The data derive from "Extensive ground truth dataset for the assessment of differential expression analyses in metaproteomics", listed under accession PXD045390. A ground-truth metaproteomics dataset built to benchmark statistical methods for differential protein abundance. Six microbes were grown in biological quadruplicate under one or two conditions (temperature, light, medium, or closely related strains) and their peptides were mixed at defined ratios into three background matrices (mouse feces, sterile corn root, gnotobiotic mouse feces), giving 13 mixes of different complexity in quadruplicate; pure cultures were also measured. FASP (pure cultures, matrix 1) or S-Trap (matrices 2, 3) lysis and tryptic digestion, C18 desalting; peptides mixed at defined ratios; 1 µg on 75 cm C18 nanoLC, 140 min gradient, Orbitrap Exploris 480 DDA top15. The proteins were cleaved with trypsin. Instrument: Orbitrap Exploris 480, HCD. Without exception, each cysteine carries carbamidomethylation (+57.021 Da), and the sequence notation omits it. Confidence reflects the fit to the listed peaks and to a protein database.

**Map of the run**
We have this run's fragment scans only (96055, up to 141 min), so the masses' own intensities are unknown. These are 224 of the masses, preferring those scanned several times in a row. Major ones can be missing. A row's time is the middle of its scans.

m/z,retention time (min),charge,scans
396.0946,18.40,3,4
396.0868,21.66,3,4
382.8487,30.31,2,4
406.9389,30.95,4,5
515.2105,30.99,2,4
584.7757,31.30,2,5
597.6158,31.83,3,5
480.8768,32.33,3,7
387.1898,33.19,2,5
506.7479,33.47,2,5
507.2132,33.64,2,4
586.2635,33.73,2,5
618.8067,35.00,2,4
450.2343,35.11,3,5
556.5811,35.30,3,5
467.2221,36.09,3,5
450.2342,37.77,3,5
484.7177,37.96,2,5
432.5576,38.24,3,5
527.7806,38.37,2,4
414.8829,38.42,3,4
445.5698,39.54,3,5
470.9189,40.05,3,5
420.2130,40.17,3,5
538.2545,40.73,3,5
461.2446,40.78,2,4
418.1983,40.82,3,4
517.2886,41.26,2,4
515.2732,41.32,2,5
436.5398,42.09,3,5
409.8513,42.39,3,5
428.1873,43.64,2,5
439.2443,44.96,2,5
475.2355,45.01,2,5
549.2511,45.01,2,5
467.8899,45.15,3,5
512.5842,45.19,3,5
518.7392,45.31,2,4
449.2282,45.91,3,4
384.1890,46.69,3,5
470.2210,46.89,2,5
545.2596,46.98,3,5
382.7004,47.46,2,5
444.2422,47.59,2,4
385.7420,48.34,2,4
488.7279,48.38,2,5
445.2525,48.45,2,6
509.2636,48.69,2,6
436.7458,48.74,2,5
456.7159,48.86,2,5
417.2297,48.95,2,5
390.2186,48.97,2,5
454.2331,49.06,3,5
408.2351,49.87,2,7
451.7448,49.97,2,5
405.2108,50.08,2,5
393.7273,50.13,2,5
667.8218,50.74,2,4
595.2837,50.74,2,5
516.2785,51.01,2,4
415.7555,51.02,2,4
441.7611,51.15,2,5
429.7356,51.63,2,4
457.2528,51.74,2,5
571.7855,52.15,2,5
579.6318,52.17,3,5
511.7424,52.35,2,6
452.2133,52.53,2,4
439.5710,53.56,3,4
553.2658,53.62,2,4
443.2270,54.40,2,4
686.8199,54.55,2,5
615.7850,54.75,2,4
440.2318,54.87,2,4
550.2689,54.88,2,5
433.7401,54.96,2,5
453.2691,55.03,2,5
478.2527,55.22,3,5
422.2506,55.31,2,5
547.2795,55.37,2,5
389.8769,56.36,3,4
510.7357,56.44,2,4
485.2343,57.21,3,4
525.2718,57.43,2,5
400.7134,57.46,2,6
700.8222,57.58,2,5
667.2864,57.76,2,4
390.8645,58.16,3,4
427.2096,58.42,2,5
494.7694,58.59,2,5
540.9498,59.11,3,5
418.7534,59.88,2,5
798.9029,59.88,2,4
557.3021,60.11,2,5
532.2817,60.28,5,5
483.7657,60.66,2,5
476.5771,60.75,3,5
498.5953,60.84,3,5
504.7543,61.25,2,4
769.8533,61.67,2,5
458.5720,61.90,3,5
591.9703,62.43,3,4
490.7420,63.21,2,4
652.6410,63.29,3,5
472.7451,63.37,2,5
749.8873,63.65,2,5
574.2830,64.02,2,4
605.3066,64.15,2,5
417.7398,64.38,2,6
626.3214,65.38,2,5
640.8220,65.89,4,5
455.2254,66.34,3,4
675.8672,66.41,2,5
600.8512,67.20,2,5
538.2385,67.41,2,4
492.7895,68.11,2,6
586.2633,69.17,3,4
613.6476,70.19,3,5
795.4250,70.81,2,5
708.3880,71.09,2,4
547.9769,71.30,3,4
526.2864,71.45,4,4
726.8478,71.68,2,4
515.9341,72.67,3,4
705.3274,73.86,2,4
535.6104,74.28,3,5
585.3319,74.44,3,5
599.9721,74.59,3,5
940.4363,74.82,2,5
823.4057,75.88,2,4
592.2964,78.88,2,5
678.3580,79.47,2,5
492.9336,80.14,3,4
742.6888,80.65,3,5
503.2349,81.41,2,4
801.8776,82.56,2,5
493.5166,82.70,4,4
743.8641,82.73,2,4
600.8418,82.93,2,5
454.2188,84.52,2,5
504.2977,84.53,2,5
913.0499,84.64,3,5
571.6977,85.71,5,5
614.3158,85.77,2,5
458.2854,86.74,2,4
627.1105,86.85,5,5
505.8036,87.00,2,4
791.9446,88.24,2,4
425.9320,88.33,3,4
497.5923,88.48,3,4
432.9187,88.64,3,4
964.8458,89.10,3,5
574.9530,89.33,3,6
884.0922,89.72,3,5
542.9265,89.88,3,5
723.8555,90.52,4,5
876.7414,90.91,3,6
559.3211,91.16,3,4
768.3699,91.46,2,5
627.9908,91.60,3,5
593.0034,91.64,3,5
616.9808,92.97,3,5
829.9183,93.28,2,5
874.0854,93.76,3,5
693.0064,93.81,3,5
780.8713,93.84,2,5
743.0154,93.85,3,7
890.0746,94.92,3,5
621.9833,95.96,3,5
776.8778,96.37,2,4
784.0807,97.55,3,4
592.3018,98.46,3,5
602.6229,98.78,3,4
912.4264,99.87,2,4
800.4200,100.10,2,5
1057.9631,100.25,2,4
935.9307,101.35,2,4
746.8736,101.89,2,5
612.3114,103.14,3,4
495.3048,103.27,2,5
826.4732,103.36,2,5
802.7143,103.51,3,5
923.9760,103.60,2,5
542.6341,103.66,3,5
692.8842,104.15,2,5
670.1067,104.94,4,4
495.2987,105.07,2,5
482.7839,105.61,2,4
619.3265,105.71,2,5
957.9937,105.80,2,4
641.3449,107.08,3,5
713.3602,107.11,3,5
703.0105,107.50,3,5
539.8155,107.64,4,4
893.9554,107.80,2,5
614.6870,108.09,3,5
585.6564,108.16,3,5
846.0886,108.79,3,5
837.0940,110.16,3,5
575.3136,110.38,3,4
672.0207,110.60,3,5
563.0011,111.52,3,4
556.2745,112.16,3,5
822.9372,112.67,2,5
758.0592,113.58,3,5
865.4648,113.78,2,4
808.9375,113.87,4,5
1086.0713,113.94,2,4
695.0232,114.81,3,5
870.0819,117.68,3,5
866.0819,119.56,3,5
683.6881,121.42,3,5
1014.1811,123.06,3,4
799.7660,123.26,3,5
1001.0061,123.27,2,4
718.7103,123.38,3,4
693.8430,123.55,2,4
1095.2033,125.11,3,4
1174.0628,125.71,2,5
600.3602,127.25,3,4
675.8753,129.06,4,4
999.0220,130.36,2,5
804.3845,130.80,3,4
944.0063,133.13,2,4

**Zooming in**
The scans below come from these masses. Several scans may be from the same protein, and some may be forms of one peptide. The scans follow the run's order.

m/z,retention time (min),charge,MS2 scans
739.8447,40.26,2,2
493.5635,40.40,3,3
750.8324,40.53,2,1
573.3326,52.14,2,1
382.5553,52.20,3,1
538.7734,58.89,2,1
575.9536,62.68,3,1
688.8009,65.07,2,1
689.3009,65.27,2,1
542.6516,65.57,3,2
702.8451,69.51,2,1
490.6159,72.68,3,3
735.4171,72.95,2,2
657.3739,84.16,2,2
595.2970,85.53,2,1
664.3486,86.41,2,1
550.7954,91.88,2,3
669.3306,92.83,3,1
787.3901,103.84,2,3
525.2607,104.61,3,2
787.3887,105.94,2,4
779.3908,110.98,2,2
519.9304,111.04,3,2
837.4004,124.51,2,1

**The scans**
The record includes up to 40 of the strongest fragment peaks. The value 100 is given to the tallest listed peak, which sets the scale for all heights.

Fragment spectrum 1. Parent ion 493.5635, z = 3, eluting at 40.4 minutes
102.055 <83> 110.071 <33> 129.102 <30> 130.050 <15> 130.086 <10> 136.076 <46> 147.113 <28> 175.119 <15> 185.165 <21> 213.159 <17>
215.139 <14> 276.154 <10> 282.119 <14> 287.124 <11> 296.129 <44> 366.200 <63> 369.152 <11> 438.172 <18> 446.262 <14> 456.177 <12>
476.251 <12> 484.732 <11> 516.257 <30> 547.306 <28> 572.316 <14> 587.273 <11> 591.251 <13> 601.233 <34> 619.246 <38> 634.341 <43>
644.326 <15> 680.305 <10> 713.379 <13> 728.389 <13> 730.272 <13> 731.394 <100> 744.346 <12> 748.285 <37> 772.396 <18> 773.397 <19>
Peak identities: 147.113 [y1], 276.154 [y2], 446.262 [y4], 547.306 [y5], 634.341 [y6], 731.394 [y7], 366.200 [y7++], 282.119 [b3], 369.152 [b4], 456.177 [b5], 619.246 [b6], 748.285 [b7], 129.102 [y1-H2O], 130.086 [y1-NH3], 713.379 [y7-H2O], 438.172 [b5-H2O], 601.233 [b6-H2O], 730.272 [b7-H2O], 591.251 [a6], 102.055 [immonium E], 110.071 [immonium H], 136.076 [immonium Y]
Interpretation: SGHSSYEPSTGLEK (confidence 0.99)
From: Cytochrome b (petB, Q1MDK4, Rhizobium johnstonii)

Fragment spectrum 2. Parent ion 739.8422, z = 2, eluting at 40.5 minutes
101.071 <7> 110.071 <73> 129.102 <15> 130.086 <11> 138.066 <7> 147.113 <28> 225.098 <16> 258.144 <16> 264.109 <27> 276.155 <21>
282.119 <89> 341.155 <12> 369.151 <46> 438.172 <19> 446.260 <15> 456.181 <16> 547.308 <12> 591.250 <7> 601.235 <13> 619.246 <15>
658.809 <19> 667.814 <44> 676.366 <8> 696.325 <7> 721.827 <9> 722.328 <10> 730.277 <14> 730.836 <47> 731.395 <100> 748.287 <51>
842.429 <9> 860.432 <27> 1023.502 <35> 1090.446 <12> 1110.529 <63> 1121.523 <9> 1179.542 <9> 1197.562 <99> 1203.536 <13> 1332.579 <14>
The same neutral mass as scan 1, in a different charge state and at about the same time. The peaks in common include that scan's b5, b6, b7, y1, y2, y4, y5 and y7.
Peak identities: 147.113 [y1], 276.155 [y2], 446.260 [y4], 547.308 [y5], 731.395 [y7], 860.432 [y8], 1023.502 [y9], 1110.529 [y10], 1197.562 [y11], 667.814 [y12++], 696.325 [y13++], 282.119 [b3], 369.151 [b4], 456.181 [b5], 619.246 [b6], 748.287 [b7], 1090.446 [b11], 1203.536 [b12], 1332.579 [b13], 129.102 [y1-H2O], 130.086 [y1-NH3], 258.144 [y2-H2O], 842.429 [y8-H2O], 1179.542 [y11-H2O], 658.809 [y12-H2O++], 264.109 [b3-H2O], 438.172 [b5-H2O], 601.235 [b6-H2O], 730.277 [b7-H2O], 341.155 [a4], 591.250 [a6], 730.836 [parent-H2O++], 225.098 [HS internal], 110.071 [immonium H]
Interpretation: SGHSSYEPSTGLEK (confidence 0.99)
From: Cytochrome b (petB, Q1MDK4, Rhizobium johnstonii)

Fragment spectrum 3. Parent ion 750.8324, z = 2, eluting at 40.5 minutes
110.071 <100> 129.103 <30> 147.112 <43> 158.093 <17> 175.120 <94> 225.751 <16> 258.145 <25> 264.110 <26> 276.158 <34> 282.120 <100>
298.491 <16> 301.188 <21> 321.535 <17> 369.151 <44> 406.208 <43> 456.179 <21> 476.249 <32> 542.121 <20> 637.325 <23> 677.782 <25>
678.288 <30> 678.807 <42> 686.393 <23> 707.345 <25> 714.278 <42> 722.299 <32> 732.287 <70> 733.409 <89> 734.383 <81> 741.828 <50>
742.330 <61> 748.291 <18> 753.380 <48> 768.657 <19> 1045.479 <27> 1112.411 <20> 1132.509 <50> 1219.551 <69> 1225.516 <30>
Peak identities: no ion series assigned
Interpretation: none found

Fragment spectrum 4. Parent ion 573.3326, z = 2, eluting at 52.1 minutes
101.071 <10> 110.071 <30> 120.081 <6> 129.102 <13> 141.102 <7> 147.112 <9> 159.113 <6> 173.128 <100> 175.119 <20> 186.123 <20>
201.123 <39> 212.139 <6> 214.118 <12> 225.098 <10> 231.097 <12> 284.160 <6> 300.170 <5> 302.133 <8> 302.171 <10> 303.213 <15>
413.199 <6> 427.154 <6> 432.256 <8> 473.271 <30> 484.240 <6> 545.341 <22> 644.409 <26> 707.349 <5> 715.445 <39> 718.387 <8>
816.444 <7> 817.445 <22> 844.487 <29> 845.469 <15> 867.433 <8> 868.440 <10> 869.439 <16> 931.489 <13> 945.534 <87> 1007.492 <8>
Peak identities: 175.119 [y1], 303.213 [y2], 432.256 [y3], 545.341 [y4], 644.409 [y5], 715.445 [y6], 844.487 [y7], 945.534 [y8], 473.271 [y8++], 201.123 [b2], 302.171 [b3], 284.160 [b3-H2O], 413.199 [b4-H2O], 484.240 [b5-H2O], 173.128 [a2], 231.097 [TE internal], 302.133 [TEA internal]
Interpretation: SITEAVLEKR (confidence 0.99)
From: Cytochrome b (petB, Q1MDK4, Rhizobium johnstonii)

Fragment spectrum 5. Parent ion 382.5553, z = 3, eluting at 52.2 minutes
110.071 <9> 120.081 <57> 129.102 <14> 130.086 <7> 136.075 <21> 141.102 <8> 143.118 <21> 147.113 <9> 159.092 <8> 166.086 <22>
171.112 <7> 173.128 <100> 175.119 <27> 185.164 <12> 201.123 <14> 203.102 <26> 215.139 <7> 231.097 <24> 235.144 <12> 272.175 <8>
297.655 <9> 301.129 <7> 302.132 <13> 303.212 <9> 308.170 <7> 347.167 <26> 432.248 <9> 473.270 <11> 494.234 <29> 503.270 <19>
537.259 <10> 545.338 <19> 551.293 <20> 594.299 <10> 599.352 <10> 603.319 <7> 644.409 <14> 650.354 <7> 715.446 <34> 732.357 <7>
Same neutral mass as scan 4, in a different charge state and at about the same time. Shared peaks include scan 4's b2, y1, y2, y3, y4, y5, y6 and y8++.
Peak identities: 175.119 [y1], 303.212 [y2], 432.248 [y3], 545.338 [y4], 644.409 [y5], 715.446 [y6], 473.270 [y8++], 201.123 [b2], 173.128 [a2], 302.132 [TEA internal]
Interpretation: SITEAVLEKR (confidence 0.99)
From: Cytochrome b (petB, Q1MDK4, Rhizobium johnstonii)

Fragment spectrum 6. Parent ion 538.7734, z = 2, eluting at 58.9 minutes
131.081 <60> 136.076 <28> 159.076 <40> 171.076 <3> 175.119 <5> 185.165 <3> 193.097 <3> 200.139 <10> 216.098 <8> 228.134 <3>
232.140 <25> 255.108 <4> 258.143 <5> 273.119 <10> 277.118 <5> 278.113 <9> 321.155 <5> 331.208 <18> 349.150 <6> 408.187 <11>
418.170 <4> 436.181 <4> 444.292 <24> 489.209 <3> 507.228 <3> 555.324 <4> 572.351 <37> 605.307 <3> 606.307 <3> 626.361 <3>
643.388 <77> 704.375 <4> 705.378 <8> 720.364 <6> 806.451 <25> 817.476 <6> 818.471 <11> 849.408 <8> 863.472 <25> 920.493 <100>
Peak identities: 720.364 [y7], 849.408 [y8], 228.134 [b2], 258.143 [y3-NH3], 200.139 [a2]
Interpretation: NLEASWTGAK (confidence 0.60); or none of these (confidence 0.40)
From: Periplasmic substrate binding component of ABC transporter (pRL90270, Q1M8H2, Rhizobium johnstonii), if the peptide is right

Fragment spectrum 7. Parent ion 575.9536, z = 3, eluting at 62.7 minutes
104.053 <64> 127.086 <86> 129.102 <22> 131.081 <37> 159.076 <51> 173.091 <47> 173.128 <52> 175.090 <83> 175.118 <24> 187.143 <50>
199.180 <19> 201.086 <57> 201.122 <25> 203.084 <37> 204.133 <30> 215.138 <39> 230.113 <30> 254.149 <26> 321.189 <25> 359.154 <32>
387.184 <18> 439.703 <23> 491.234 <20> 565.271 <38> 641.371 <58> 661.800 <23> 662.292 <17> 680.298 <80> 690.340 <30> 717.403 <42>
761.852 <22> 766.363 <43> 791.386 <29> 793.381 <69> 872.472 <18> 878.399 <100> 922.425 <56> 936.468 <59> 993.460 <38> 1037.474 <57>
Peak identities: 204.133 [y2], 878.399 [y8], 439.703 [y8++], 717.403 [b7], 761.852 [b14++], 129.102 [y1-H2O], 199.180 [a2], 104.053 [immonium M]
Interpretation: LLPHANAMPNNSDFGK (confidence 0.60); or none of these (confidence 0.40)
From: Periplasmic substrate binding component of ABC transporter (pRL90270, Q1M8H2, Rhizobium johnstonii), if the peptide is right
Probably mixed in: SAAEIDGFADR, 2+, precursor 576.27. Ions: 159.076 [b2], 175.118 [y1], 230.113 [b3], 359.154 [b4], 565.271 [y5], 680.298 [y6], 793.381 [y7], 922.425 [y8], 993.460 [y9]

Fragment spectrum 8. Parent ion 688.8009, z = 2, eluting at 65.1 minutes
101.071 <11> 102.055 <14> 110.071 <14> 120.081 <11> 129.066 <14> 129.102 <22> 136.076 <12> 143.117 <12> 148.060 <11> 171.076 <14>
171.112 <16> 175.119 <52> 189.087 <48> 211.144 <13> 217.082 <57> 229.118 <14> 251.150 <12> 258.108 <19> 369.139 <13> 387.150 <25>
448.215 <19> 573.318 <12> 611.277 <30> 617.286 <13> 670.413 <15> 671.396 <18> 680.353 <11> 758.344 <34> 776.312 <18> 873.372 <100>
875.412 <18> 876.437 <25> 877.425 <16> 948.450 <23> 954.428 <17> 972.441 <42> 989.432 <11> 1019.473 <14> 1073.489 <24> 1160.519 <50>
Peak identities: 175.119 [y1], 448.215 [y4], 611.277 [y5], 758.344 [y6], 873.372 [y7], 972.441 [y8], 1073.489 [y9], 1160.519 [y10], 217.082 [b2], 954.428 [y8-H2O], 387.150 [b4-H2O], 189.087 [a2], 102.055 [immonium E], 120.081 [immonium F], 136.076 [immonium Y]
Interpretation: SESTVDFYSADR (confidence 0.99)
From: Periplasmic substrate binding component of ABC transporter (pRL90270, Q1M8H2, Rhizobium johnstonii)

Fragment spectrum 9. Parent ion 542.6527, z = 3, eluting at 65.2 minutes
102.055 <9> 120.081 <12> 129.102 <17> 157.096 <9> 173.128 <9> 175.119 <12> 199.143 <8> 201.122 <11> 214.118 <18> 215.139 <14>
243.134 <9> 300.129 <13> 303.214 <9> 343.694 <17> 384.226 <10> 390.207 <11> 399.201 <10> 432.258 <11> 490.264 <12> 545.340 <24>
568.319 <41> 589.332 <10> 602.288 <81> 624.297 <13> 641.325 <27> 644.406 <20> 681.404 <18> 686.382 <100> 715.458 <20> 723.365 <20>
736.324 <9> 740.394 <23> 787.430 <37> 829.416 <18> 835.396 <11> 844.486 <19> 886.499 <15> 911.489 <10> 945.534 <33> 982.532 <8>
Relative to scan 4, the neutral mass is about 480.29 Da heavier. The peaks in common include that scan's y1, y2, y3, y4, y5, y7 and y8. Shifted by that mass: scan 4's b2 to 681.404 (b6 here).
Peak identities: 175.119 [y1], 303.214 [y2], 432.258 [y3], 545.340 [y4], 644.406 [y5], 844.486 [y7], 945.534 [y8], 568.319 [b5], 681.404 [b6], 911.489 [b8], 982.532 [b9], 589.332 [b11-NH3++], 102.055 [immonium E]
Interpretation: RIPNSITEAVLEKR (confidence 0.90)
From: Cytochrome b (petB, Q1MDK4, Rhizobium johnstonii)
Probably mixed in: LENNAVVVTPVNQTK, 3+, precursor 542.63. Ions: 243.134 [b2], 490.264 [y4], 641.325 [b6], 686.382 [y6], 740.394 [b7], 787.430 [y7], 886.499 [y8]

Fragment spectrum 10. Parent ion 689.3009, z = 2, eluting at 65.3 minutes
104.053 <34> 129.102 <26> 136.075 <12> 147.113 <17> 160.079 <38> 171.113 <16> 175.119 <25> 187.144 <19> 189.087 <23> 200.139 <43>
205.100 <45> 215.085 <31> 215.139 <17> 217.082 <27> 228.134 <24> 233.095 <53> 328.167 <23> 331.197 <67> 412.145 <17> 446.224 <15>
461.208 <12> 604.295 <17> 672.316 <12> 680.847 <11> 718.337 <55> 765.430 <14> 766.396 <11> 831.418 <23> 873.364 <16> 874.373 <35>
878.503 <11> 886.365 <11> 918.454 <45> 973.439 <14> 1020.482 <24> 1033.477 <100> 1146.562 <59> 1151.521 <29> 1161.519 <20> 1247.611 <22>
Peak identities: 175.119 [y1], 873.364 [y7], 217.082 [b2], 189.087 [a2], 136.075 [immonium Y], 874.373 [y7 isotope]
Interpretation: SESTVDFYSADR selected as M+1 (confidence 0.30); or none of these (confidence 0.70)
From: Periplasmic substrate binding component of ABC transporter (pRL90270, Q1M8H2, Rhizobium johnstonii), if the peptide is right

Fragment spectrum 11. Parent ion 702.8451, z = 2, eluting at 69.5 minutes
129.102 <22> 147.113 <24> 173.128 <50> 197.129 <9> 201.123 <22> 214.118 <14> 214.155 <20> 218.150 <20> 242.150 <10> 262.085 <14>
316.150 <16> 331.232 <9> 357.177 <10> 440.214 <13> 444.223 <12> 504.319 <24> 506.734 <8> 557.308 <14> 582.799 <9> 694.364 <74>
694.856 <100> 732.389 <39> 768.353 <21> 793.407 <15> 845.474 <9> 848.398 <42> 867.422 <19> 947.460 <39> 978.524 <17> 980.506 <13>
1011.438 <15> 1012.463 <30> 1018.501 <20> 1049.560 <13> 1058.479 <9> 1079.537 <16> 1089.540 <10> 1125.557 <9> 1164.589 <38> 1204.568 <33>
Peak identities: 147.113 [y1], 848.398 [y8], 947.460 [y9], 1018.501 [y10], 1089.540 [y11], 1204.568 [y12], 201.123 [b2], 316.150 [b3], 129.102 [y1-H2O], 440.214 [b5-H2O], 173.128 [a2]
Interpretation: TVDAAVGDAESELK (confidence 0.90)
From: Periplasmic substrate binding component of ABC transporter (pRL90270, Q1M8H2, Rhizobium johnstonii)
Probably mixed in: QLDAGKDFAELAK, 2+, precursor 703.37. Ions: 218.150 [y2], 242.150 [b2], 331.232 [y3], 357.177 [b3], 793.407 [y7], 978.524 [y9], 1049.560 [y10], 1164.589 [y11]

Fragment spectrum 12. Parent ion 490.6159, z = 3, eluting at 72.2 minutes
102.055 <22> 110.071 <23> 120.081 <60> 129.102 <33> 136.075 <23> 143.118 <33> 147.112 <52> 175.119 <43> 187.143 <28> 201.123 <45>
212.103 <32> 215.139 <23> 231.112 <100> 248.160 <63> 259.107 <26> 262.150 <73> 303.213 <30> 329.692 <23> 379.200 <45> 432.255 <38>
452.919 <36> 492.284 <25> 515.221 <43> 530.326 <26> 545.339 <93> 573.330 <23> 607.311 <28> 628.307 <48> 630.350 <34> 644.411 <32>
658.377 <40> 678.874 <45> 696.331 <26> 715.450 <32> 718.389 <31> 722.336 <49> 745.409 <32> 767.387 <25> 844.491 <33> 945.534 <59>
Relative to scan 9, the neutral mass is about 156.11 Da lighter. Shared peaks include scan 9's y1, y2, y3, y4, y5, y7 and y8.
Peak identities: 175.119 [y1], 303.213 [y2], 432.255 [y3], 545.339 [y4], 644.411 [y5], 715.450 [y6], 844.491 [y7], 945.534 [y8], 573.330 [y10++], 630.350 [y11++], 678.874 [y12++], 452.919 [y12+++], 102.055 [immonium E]
Interpretation: IPNSITEAVLEKR (confidence 0.99)
From: Cytochrome b (petB, Q1MDK4, Rhizobium johnstonii)
Probably mixed in: HYDVIVSPAITEK, 3+, precursor 491.26. Ions: 147.112 [y1], 515.221 [b4], 628.307 [b5], 658.377 [y6], 745.409 [y7]

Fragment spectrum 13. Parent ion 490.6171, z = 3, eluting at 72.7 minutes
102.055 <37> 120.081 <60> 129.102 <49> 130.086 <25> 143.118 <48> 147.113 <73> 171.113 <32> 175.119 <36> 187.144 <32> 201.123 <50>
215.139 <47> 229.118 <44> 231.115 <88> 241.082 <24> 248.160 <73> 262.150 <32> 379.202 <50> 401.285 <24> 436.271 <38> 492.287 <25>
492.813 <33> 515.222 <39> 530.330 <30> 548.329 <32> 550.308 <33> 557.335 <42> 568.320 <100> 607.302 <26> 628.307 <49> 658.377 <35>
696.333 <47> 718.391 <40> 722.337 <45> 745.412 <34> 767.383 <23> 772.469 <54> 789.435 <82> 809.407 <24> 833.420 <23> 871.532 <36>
Against scan 9, this peptide measures about 156.11 Da lighter. Recurring here: scan 9's b5. Shifted by that mass: scan 9's y2 to 147.113 (y1 here), y8 to 789.435 (y7 here).
Peak identities: 147.113 [y1], 789.435 [y7], 568.320 [b5], 129.102 [y1-H2O], 130.086 [y1-NH3], 175.119 [b3-H2O++], 550.308 [b5-H2O], 102.055 [immonium E]
Interpretation: RIPNSITEAVLEK (confidence 0.90)
From: Cytochrome b (petB, Q1MDK4, Rhizobium johnstonii)
Probably mixed in: HYDVIVSPAITEK, 3+, precursor 491.26. Ions: 515.222 [b4], 628.307 [b5], 658.377 [y6], 745.412 [y7]

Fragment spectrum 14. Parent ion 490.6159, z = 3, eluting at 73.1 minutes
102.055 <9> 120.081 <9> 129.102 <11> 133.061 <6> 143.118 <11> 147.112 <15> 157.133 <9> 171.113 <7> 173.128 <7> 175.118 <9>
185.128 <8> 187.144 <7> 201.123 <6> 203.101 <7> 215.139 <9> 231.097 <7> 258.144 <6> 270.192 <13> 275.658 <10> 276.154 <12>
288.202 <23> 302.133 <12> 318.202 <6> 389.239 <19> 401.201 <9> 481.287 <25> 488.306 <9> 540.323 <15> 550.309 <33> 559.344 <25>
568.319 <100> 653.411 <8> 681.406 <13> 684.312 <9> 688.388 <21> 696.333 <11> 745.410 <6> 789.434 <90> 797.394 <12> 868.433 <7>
The same precursor as scan 13 and at about the same time. Recurring here: that scan's b5, y1 and y7.
Peak identities: 147.112 [y1], 276.154 [y2], 389.239 [y3], 488.306 [y4], 559.344 [y5], 688.388 [y6], 789.434 [y7], 270.192 [b2], 481.287 [b4], 568.319 [b5], 681.406 [b6], 129.102 [y1-H2O], 258.144 [y2-H2O], 175.118 [b3-H2O++], 550.309 [b5-H2O], 275.658 [b5-H2O++], 540.323 [a5], 653.411 [a6], 143.118 [AV-CO internal], 171.113 [AV internal], 173.128 [SI-CO internal], 187.144 [IT-CO internal], 201.123 [SI internal], 203.101 [TE-CO internal], 215.139 [IT internal], 231.097 [TE internal], 302.133 [TEA internal], 401.201 [TEAV internal], 102.055 [immonium E]
Interpretation: RIPNSITEAVLEK (confidence 0.99)
From: Cytochrome b (petB, Q1MDK4, Rhizobium johnstonii)

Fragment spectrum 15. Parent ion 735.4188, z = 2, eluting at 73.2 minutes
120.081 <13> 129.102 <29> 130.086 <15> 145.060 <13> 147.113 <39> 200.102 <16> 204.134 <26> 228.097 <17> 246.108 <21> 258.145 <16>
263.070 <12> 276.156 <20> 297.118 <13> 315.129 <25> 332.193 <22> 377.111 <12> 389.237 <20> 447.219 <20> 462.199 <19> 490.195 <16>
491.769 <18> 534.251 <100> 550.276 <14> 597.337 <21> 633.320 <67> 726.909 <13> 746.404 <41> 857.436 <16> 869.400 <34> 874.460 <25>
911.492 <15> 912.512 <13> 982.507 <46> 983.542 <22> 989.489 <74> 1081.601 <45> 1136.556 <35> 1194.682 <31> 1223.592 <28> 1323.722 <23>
Same neutral mass as scan 14, at another charge and at about the same time. Recurring here: scan 14's y1, y2 and y3.
Peak identities: 147.113 [y1], 276.156 [y2], 389.237 [y3], 911.492 [b8], 491.769 [b9++], 1081.601 [b10], 1194.682 [b11], 1323.722 [b12], 129.102 [y1-H2O], 130.086 [y1-NH3], 258.145 [y2-H2O], 726.909 [parent-NH3++]
Interpretation: RIPNSITEAVLEK (confidence 0.90)
From: Cytochrome b (petB, Q1MDK4, Rhizobium johnstonii)
Probably mixed in: SGTSFDQLVSDQGK, 2+, precursor 734.85. Ions: 145.060 [b2], 204.134 [y2], 246.108 [b3], 332.193 [y3], 447.219 [y4], 534.251 [y5], 633.320 [y6], 746.404 [y7], 874.460 [y8], 989.489 [y9], 1136.556 [y10], 1223.592 [y11]

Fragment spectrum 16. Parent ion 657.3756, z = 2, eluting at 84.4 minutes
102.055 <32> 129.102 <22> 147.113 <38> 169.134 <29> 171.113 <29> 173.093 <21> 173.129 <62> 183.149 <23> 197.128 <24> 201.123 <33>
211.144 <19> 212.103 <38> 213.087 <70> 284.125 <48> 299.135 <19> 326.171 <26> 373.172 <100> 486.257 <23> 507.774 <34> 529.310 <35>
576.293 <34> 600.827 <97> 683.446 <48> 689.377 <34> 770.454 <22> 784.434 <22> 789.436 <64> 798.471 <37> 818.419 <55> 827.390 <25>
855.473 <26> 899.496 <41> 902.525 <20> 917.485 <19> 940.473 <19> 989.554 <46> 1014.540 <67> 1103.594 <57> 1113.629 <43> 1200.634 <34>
Peak identities: 147.113 [y1], 789.436 [y7], 902.525 [y8], 989.554 [y9], 1103.594 [y10], 600.827 [y11++], 211.144 [b2], 129.102 [y1-H2O], 183.149 [a2], 299.135 [PNS internal], 102.055 [immonium E]
Interpretation: IPNSITEAVLEK (confidence 0.90)
From: Cytochrome b (petB, Q1MDK4, Rhizobium johnstonii)
Probably mixed in: TVTIEQIGSPIR, 2+, precursor 657.37. Ions: 201.123 [b2], 529.310 [y5], 770.454 [y7], 899.496 [y8], 1113.629 [y10]

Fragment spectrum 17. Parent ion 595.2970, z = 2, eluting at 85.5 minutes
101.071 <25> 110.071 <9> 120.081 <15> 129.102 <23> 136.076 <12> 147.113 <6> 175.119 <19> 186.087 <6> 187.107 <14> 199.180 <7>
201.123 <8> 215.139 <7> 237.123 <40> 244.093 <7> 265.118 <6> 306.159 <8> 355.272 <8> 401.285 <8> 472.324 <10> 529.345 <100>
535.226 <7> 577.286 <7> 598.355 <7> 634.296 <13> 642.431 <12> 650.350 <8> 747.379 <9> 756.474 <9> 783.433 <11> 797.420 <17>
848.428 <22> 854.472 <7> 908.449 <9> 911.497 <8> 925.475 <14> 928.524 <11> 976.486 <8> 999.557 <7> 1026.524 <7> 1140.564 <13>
Peak identities: 147.113 [y1], 650.350 [y6], 797.420 [y7], 925.475 [y8], 265.118 [b2], 129.102 [y1-H2O], 908.449 [y8-NH3], 237.123 [a2], 101.071 [immonium Q], 120.081 [immonium F], 136.076 [immonium Y]
Interpretation: TYQFFADAVK (confidence 0.90)
From: Periplasmic substrate binding component of ABC transporter (pRL90270, Q1M8H2, Rhizobium johnstonii)
Probably mixed in: KLLDQGQAGDNIGALIR, 3+, precursor 594.67. Ions: 175.119 [y1], 355.272 [b3], 401.285 [y3], 472.324 [y4], 529.345 [y5], 598.355 [b5], 642.431 [y6], 756.474 [y7], 783.433 [b7], 854.472 [b8], 911.497 [b9], 928.524 [y9], 999.557 [y10], 1026.524 [b10], 1140.564 [b11]

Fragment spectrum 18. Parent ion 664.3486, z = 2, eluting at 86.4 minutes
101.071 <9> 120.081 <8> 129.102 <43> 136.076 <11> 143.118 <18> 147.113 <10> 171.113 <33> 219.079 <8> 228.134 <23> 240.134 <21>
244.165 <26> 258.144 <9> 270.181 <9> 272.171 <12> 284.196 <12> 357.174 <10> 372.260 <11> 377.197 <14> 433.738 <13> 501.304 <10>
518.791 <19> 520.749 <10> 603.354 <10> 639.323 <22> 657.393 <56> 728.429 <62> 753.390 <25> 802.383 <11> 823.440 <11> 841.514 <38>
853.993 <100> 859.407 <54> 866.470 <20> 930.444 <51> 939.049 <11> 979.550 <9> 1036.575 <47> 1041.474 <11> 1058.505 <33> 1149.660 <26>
Peak identities: 272.171 [y2], 639.323 [y5], 802.383 [y6], 859.407 [y7], 930.444 [y8], 1058.505 [y9], 171.113 [b2], 270.181 [b3], 1041.474 [y9-NH3], 143.118 [a2], 101.071 [immonium Q], 120.081 [immonium F], 136.076 [immonium Y]
Interpretation: GLVQAGYGFYPR (confidence 0.90)
From: Periplasmic substrate binding component of ABC transporter (pRL90270, Q1M8H2, Rhizobium johnstonii)
Probably mixed in: LGIPLREQEILAGVEKPK, 3+, precursor 664.06. Ions: 147.113 [y1], 244.165 [y2], 284.196 [b3], 372.260 [y3], 501.304 [y4], 657.393 [y6], 728.429 [y7], 841.514 [y8], 1036.575 [b9], 1149.660 [b10]

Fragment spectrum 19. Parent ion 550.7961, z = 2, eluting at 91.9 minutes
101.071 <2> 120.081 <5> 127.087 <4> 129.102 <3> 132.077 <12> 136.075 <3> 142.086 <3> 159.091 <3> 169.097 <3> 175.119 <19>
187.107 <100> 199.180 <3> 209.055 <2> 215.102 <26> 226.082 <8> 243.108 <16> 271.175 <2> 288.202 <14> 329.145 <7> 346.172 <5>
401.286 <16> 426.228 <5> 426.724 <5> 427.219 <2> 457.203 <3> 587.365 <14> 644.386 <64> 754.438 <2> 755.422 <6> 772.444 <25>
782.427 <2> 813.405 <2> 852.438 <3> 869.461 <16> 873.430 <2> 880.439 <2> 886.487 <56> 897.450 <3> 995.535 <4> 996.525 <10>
Peak identities: 175.119 [y1], 288.202 [y2], 401.286 [y3], 587.365 [y4], 644.386 [y5], 772.444 [y6], 886.487 [y7], 215.102 [b2], 329.145 [b3], 457.203 [b4], 271.175 [y2-NH3], 755.422 [y6-NH3], 869.461 [y7-NH3], 187.107 [a2], 243.108 [NQ internal], 101.071 [immonium Q], 159.091 [immonium W]
Interpretation: DVNQGWLLR (confidence 0.99)
From: Cytochrome b (petB, Q1MDK4, Rhizobium johnstonii)

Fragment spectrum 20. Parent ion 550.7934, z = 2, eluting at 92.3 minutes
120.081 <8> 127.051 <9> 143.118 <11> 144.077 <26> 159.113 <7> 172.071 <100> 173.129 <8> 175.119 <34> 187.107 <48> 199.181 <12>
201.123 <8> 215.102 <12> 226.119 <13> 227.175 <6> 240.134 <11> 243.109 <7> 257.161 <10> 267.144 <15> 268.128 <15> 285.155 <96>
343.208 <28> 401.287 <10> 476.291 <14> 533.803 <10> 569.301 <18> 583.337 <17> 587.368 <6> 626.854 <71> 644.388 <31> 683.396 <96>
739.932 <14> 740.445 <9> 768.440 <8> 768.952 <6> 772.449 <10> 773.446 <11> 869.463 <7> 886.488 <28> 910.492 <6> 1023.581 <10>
The same precursor as scan 19 and at about the same time. The peaks in common include scan 19's b2, y1, y3, y4, y5, y6 and y7.
Peak identities: 175.119 [y1], 401.287 [y3], 587.368 [y4], 644.388 [y5], 772.449 [y6], 886.488 [y7], 215.102 [b2], 869.463 [y7-NH3], 187.107 [a2]
Interpretation: DVNQGWLLR (confidence 0.99)
From: Cytochrome b (petB, Q1MDK4, Rhizobium johnstonii)

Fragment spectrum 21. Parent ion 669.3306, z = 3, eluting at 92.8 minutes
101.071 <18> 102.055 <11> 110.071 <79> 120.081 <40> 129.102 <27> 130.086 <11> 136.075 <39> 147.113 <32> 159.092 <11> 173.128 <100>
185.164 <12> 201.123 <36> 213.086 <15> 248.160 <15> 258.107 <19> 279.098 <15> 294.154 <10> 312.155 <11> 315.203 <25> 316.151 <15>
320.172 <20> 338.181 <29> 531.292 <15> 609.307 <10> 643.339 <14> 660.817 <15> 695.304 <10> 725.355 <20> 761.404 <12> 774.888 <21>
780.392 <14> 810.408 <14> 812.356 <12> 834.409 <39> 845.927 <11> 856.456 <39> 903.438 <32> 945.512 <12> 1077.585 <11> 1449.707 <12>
Compared with scan 11, this peptide measures about 601.29 Da heavier. Recurring here: that scan's b2, b3 and y1. Moved by the same mass: scan 11's y8 to 1449.707 (y14 here).
Peak identities: 147.113 [y1], 1077.585 [y10], 1449.707 [y14], 725.355 [y14++], 774.888 [y15++], 810.408 [y16++], 845.927 [y17++], 903.438 [y18++], 201.123 [b2], 316.151 [b3], 129.102 [y1-H2O], 130.086 [y1-NH3], 173.128 [a2], 258.107 [DAA internal], 102.055 [immonium E]
Interpretation: TVDAAVGDAESELKSTLGDK (confidence 0.90)
From: Periplasmic substrate binding component of ABC transporter (pRL90270, Q1M8H2, Rhizobium johnstonii)

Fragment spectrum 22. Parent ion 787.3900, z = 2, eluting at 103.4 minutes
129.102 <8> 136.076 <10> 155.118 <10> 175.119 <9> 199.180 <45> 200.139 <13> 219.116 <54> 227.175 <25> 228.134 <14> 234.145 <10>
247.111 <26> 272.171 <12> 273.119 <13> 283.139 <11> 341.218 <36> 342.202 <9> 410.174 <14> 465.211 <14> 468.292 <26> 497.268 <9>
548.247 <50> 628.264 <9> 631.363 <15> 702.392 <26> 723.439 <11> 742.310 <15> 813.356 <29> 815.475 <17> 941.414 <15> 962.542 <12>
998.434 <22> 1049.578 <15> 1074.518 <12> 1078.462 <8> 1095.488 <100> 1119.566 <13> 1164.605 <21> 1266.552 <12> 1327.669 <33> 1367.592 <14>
Peak identities: 175.119 [y1], 272.171 [y2], 468.292 [y4], 702.392 [y6], 815.475 [y7], 962.542 [y8], 1049.578 [y9], 1164.605 [y10], 1327.669 [y11], 247.111 [b2], 410.174 [b3], 219.116 [a2], 136.076 [immonium Y]
Interpretation: M(+15.99)VYDSFIAYPVPR (confidence 0.99)
From: Cytochrome b (petB, Q1MDK4, Rhizobium johnstonii)

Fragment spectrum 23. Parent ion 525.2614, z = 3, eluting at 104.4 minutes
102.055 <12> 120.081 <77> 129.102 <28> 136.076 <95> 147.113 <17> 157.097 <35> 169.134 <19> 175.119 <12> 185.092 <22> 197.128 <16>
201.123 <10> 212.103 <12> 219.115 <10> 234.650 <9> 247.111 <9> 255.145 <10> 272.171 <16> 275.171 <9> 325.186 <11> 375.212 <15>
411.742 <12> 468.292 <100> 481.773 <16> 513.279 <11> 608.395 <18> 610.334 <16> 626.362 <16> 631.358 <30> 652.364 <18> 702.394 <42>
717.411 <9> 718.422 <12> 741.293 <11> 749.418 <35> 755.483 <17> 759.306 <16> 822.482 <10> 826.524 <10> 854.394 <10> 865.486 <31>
The same neutral mass as scan 22, at another charge. Shared peaks include that scan's b2, y1, y2, y4 and y6.
Peak identities: 175.119 [y1], 272.171 [y2], 468.292 [y4], 234.650 [y4++], 631.358 [y5], 702.394 [y6], 481.773 [y8++], 247.111 [b2], 759.306 [b6], 255.145 [y2-NH3], 741.293 [b6-H2O], 219.115 [a2], 169.134 [PV-CO internal], 197.128 [PV internal], 120.081 [immonium F], 136.076 [immonium Y]
Interpretation: M(+15.99)VYDSFIAYPVPR (confidence 0.99)
From: Cytochrome b (petB, Q1MDK4, Rhizobium johnstonii)
Probably mixed in: VGLKPLFAPSIFSAK, 3+, precursor 525.65. Ions: 147.113 [y1], 157.097 [b2], 652.364 [y6], 749.418 [y7], 755.483 [b7], 826.524 [b8]

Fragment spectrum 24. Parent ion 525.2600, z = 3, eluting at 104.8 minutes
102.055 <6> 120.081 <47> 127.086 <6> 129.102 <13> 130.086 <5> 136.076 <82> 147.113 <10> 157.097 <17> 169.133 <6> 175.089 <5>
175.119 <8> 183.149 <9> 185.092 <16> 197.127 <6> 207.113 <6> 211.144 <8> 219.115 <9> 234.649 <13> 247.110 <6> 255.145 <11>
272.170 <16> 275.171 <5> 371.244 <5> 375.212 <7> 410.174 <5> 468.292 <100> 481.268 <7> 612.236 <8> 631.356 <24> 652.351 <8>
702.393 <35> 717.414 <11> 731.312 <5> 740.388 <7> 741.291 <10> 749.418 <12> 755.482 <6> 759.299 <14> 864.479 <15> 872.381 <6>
The same precursor as scan 23 and at about the same time. The peaks in common include scan 23's b2, b6, y1, y2, y4, y4++, y5 and y6.
Peak identities: 175.119 [y1], 272.170 [y2], 468.292 [y4], 234.649 [y4++], 631.356 [y5], 702.393 [y6], 247.110 [b2], 410.174 [b3], 612.236 [b5], 759.299 [b6], 872.381 [b7], 255.145 [y2-NH3], 741.291 [b6-H2O], 219.115 [a2], 169.133 [PV-CO internal], 197.127 [PV internal], 120.081 [immonium F], 136.076 [immonium Y]
Interpretation: M(+15.99)VYDSFIAYPVPR (confidence 0.99)
From: Cytochrome b (petB, Q1MDK4, Rhizobium johnstonii)

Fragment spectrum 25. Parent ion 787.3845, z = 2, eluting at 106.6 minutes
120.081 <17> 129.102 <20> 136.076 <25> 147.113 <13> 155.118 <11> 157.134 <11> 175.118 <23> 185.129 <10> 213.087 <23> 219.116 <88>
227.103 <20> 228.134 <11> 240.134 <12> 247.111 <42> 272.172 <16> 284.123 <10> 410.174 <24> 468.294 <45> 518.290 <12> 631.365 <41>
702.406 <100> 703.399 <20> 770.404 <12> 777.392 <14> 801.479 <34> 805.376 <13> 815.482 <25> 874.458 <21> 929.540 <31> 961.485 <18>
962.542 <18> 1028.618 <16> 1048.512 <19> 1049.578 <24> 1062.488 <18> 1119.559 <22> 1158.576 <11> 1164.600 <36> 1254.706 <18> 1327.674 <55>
Same neutral mass as scan 24, in a different charge state, but 2 min later. Recurring here: that scan's b2, b3, y1, y2, y4, y5 and y6.
Peak identities: 175.118 [y1], 272.172 [y2], 468.294 [y4], 631.365 [y5], 702.406 [y6], 815.482 [y7], 962.542 [y8], 1049.578 [y9], 1164.600 [y10], 1327.674 [y11], 247.111 [b2], 410.174 [b3], 219.116 [a2], 157.134 [IA-CO internal], 185.129 [IA internal], 120.081 [immonium F], 136.076 [immonium Y]
Interpretation: M(+15.99)VYDSFIAYPVPR (confidence 0.90)
From: Cytochrome b (petB, Q1MDK4, Rhizobium johnstonii)

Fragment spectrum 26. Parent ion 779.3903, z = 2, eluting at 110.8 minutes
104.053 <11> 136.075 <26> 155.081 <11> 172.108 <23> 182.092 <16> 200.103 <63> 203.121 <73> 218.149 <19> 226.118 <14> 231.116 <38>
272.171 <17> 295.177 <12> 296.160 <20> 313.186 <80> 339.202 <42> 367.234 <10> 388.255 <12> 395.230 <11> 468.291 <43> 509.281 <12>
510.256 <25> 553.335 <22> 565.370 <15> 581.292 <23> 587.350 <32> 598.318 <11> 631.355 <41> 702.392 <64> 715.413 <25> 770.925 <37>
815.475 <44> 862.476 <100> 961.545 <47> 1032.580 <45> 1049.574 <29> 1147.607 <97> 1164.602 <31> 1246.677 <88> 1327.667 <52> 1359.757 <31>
Relative to scan 25, the neutral mass is about 15.99 Da lighter. Recurring here: that scan's y2, y4, y5, y6, y7, y9, y10 and y11. Moved by the same mass: that scan's b2 to 231.116.
Peak identities: 272.171 [y2], 468.291 [y4], 631.355 [y5], 702.392 [y6], 815.475 [y7], 1049.574 [y9], 1164.602 [y10], 1327.667 [y11], 231.116 [b2], 203.121 [a2], 104.053 [immonium M], 136.075 [immonium Y]
Interpretation: MVYDSFIAYPVPR (confidence 0.99)
From: Cytochrome b (petB, Q1MDK4, Rhizobium johnstonii)
Probably mixed in: QAIVDAVFQGAAAVAK, 2+, precursor 779.93. Ions: 200.103 [b2], 218.149 [y2], 313.186 [b3], 388.255 [y4], 587.350 [y7], 598.318 [b6], 715.413 [y8], 862.476 [y9], 961.545 [y10], 1032.580 [y11], 1147.607 [y12], 1246.677 [y13], 1359.757 [y14]

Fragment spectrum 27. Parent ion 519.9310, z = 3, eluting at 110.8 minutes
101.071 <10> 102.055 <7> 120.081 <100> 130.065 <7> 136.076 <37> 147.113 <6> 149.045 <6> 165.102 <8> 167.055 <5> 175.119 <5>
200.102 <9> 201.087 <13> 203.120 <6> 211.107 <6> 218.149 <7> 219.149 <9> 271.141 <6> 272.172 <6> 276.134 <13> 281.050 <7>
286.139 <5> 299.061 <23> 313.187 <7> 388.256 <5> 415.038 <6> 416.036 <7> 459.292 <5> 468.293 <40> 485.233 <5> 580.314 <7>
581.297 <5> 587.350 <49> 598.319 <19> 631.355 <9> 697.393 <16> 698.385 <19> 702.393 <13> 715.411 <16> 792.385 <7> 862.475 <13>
Same neutral mass as scan 26, at another charge and at about the same time. The peaks in common include scan 26's y2, y4, y5 and y6.
Peak identities: 175.119 [y1], 272.172 [y2], 468.293 [y4], 631.355 [y5], 702.393 [y6], 203.120 [a2], 120.081 [immonium F], 136.076 [immonium Y]
Interpretation: MVYDSFIAYPVPR (confidence 0.90)
From: Cytochrome b (petB, Q1MDK4, Rhizobium johnstonii)
Probably mixed in: QAIVDAVFQGAAAVAK, 3+, precursor 520.29. Ions: 147.113 [y1], 200.102 [b2], 218.149 [y2], 313.187 [b3], 388.256 [y4], 459.292 [y5], 587.350 [y7], 598.319 [b6], 697.393 [b7], 715.411 [y8], 862.475 [y9]

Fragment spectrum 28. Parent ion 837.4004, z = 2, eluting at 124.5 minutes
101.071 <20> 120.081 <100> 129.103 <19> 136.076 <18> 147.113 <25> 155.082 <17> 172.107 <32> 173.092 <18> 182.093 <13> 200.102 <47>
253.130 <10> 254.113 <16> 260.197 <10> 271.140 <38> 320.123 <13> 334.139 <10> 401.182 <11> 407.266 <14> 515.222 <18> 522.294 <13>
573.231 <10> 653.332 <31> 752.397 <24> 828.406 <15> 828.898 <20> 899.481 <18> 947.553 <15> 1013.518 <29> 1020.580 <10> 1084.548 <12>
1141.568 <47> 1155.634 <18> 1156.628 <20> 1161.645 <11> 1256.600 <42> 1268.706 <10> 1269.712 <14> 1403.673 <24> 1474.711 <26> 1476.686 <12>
Peak identities: 147.113 [y1], 260.197 [y2], 407.266 [y3], 522.294 [y4], 653.332 [y5], 752.397 [y6], 899.481 [y7], 1013.518 [y8], 1084.548 [y9], 1141.568 [y10], 1256.600 [y11], 1403.673 [y12], 1474.711 [y13], 200.102 [b2], 271.140 [b3], 129.103 [y1-H2O], 182.093 [b2-H2O], 253.130 [b3-H2O], 254.113 [b3-NH3], 401.182 [b4-NH3], 515.222 [b5-H2O], 573.231 [b6-NH3], 101.071 [a1], 172.107 [a2], 828.406 [parent-H2O++], 828.898 [parent-NH3++], 320.123 [FDG internal], 334.139 [AFD internal], 120.081 [immonium F]
Interpretation: QAAFDGANFVMDFLK (confidence 0.99)
From: Molybdopterin synthase catalytic subunit (moaE, Q1MIY1, Rhizobium johnstonii)

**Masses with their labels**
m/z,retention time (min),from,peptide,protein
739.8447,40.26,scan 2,SGHSSYEPSTGLEK,petB
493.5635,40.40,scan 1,SGHSSYEPSTGLEK,petB
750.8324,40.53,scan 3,no label,-
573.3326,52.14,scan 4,SITEAVLEKR,petB
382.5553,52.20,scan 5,SITEAVLEKR,petB
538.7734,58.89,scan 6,NLEASWTGAK (uncertain),"Periplasmic substrate binding component of ABC transporter (Q1M8H2), if the peptide is right"
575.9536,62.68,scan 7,LLPHANAMPNNSDFGK (uncertain),"Periplasmic substrate binding component of ABC transporter (Q1M8H2), if the peptide is right"
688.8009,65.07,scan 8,SESTVDFYSADR,Periplasmic substrate binding component of ABC transporter (Q1M8H2)
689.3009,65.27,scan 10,SESTVDFYSADR selected as M+1 (only a guess),"Periplasmic substrate binding component of ABC transporter (Q1M8H2), if the peptide is right"
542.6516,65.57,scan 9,RIPNSITEAVLEKR,petB
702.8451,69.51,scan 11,TVDAAVGDAESELK,Periplasmic substrate binding component of ABC transporter (Q1M8H2)
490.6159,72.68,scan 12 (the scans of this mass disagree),IPNSITEAVLEKR,petB
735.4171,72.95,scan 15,RIPNSITEAVLEK,petB
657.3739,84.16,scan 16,IPNSITEAVLEK,petB
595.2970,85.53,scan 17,TYQFFADAVK,Periplasmic substrate binding component of ABC transporter (Q1M8H2)
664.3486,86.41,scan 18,GLVQAGYGFYPR,Periplasmic substrate binding component of ABC transporter (Q1M8H2)
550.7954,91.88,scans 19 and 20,DVNQGWLLR,petB
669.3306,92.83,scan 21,TVDAAVGDAESELKSTLGDK,Periplasmic substrate binding component of ABC transporter (Q1M8H2)
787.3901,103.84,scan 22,M(+15.99)VYDSFIAYPVPR,petB
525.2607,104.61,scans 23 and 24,M(+15.99)VYDSFIAYPVPR,petB
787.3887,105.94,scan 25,M(+15.99)VYDSFIAYPVPR,petB
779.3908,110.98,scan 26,MVYDSFIAYPVPR,petB
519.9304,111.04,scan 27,MVYDSFIAYPVPR,petB
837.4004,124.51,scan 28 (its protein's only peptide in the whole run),QAAFDGANFVMDFLK,moaE (rests on one peptide)

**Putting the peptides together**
- Scans 1, 2, 4, 5, 9, 12, 13, 14, 15, 16, 19, 20, 22, 23, 24, 25, 26 and 27: 8 peptides of Cytochrome b (petB, Q1MDK4, Rhizobium johnstonii). These scans cover residues 2-15, 26-38, 85-93 and 401-414 of its 422 residues.
- Scans 8, 11, 17, 18 and 21: 5 peptides of Periplasmic substrate binding component of ABC transporter (pRL90270, Q1M8H2, Rhizobium johnstonii). These scans cover residues 203-214, 248-257, 372-383 and 425-444 of its 448 residues. Scans 6, 7 and 10 may belong here too.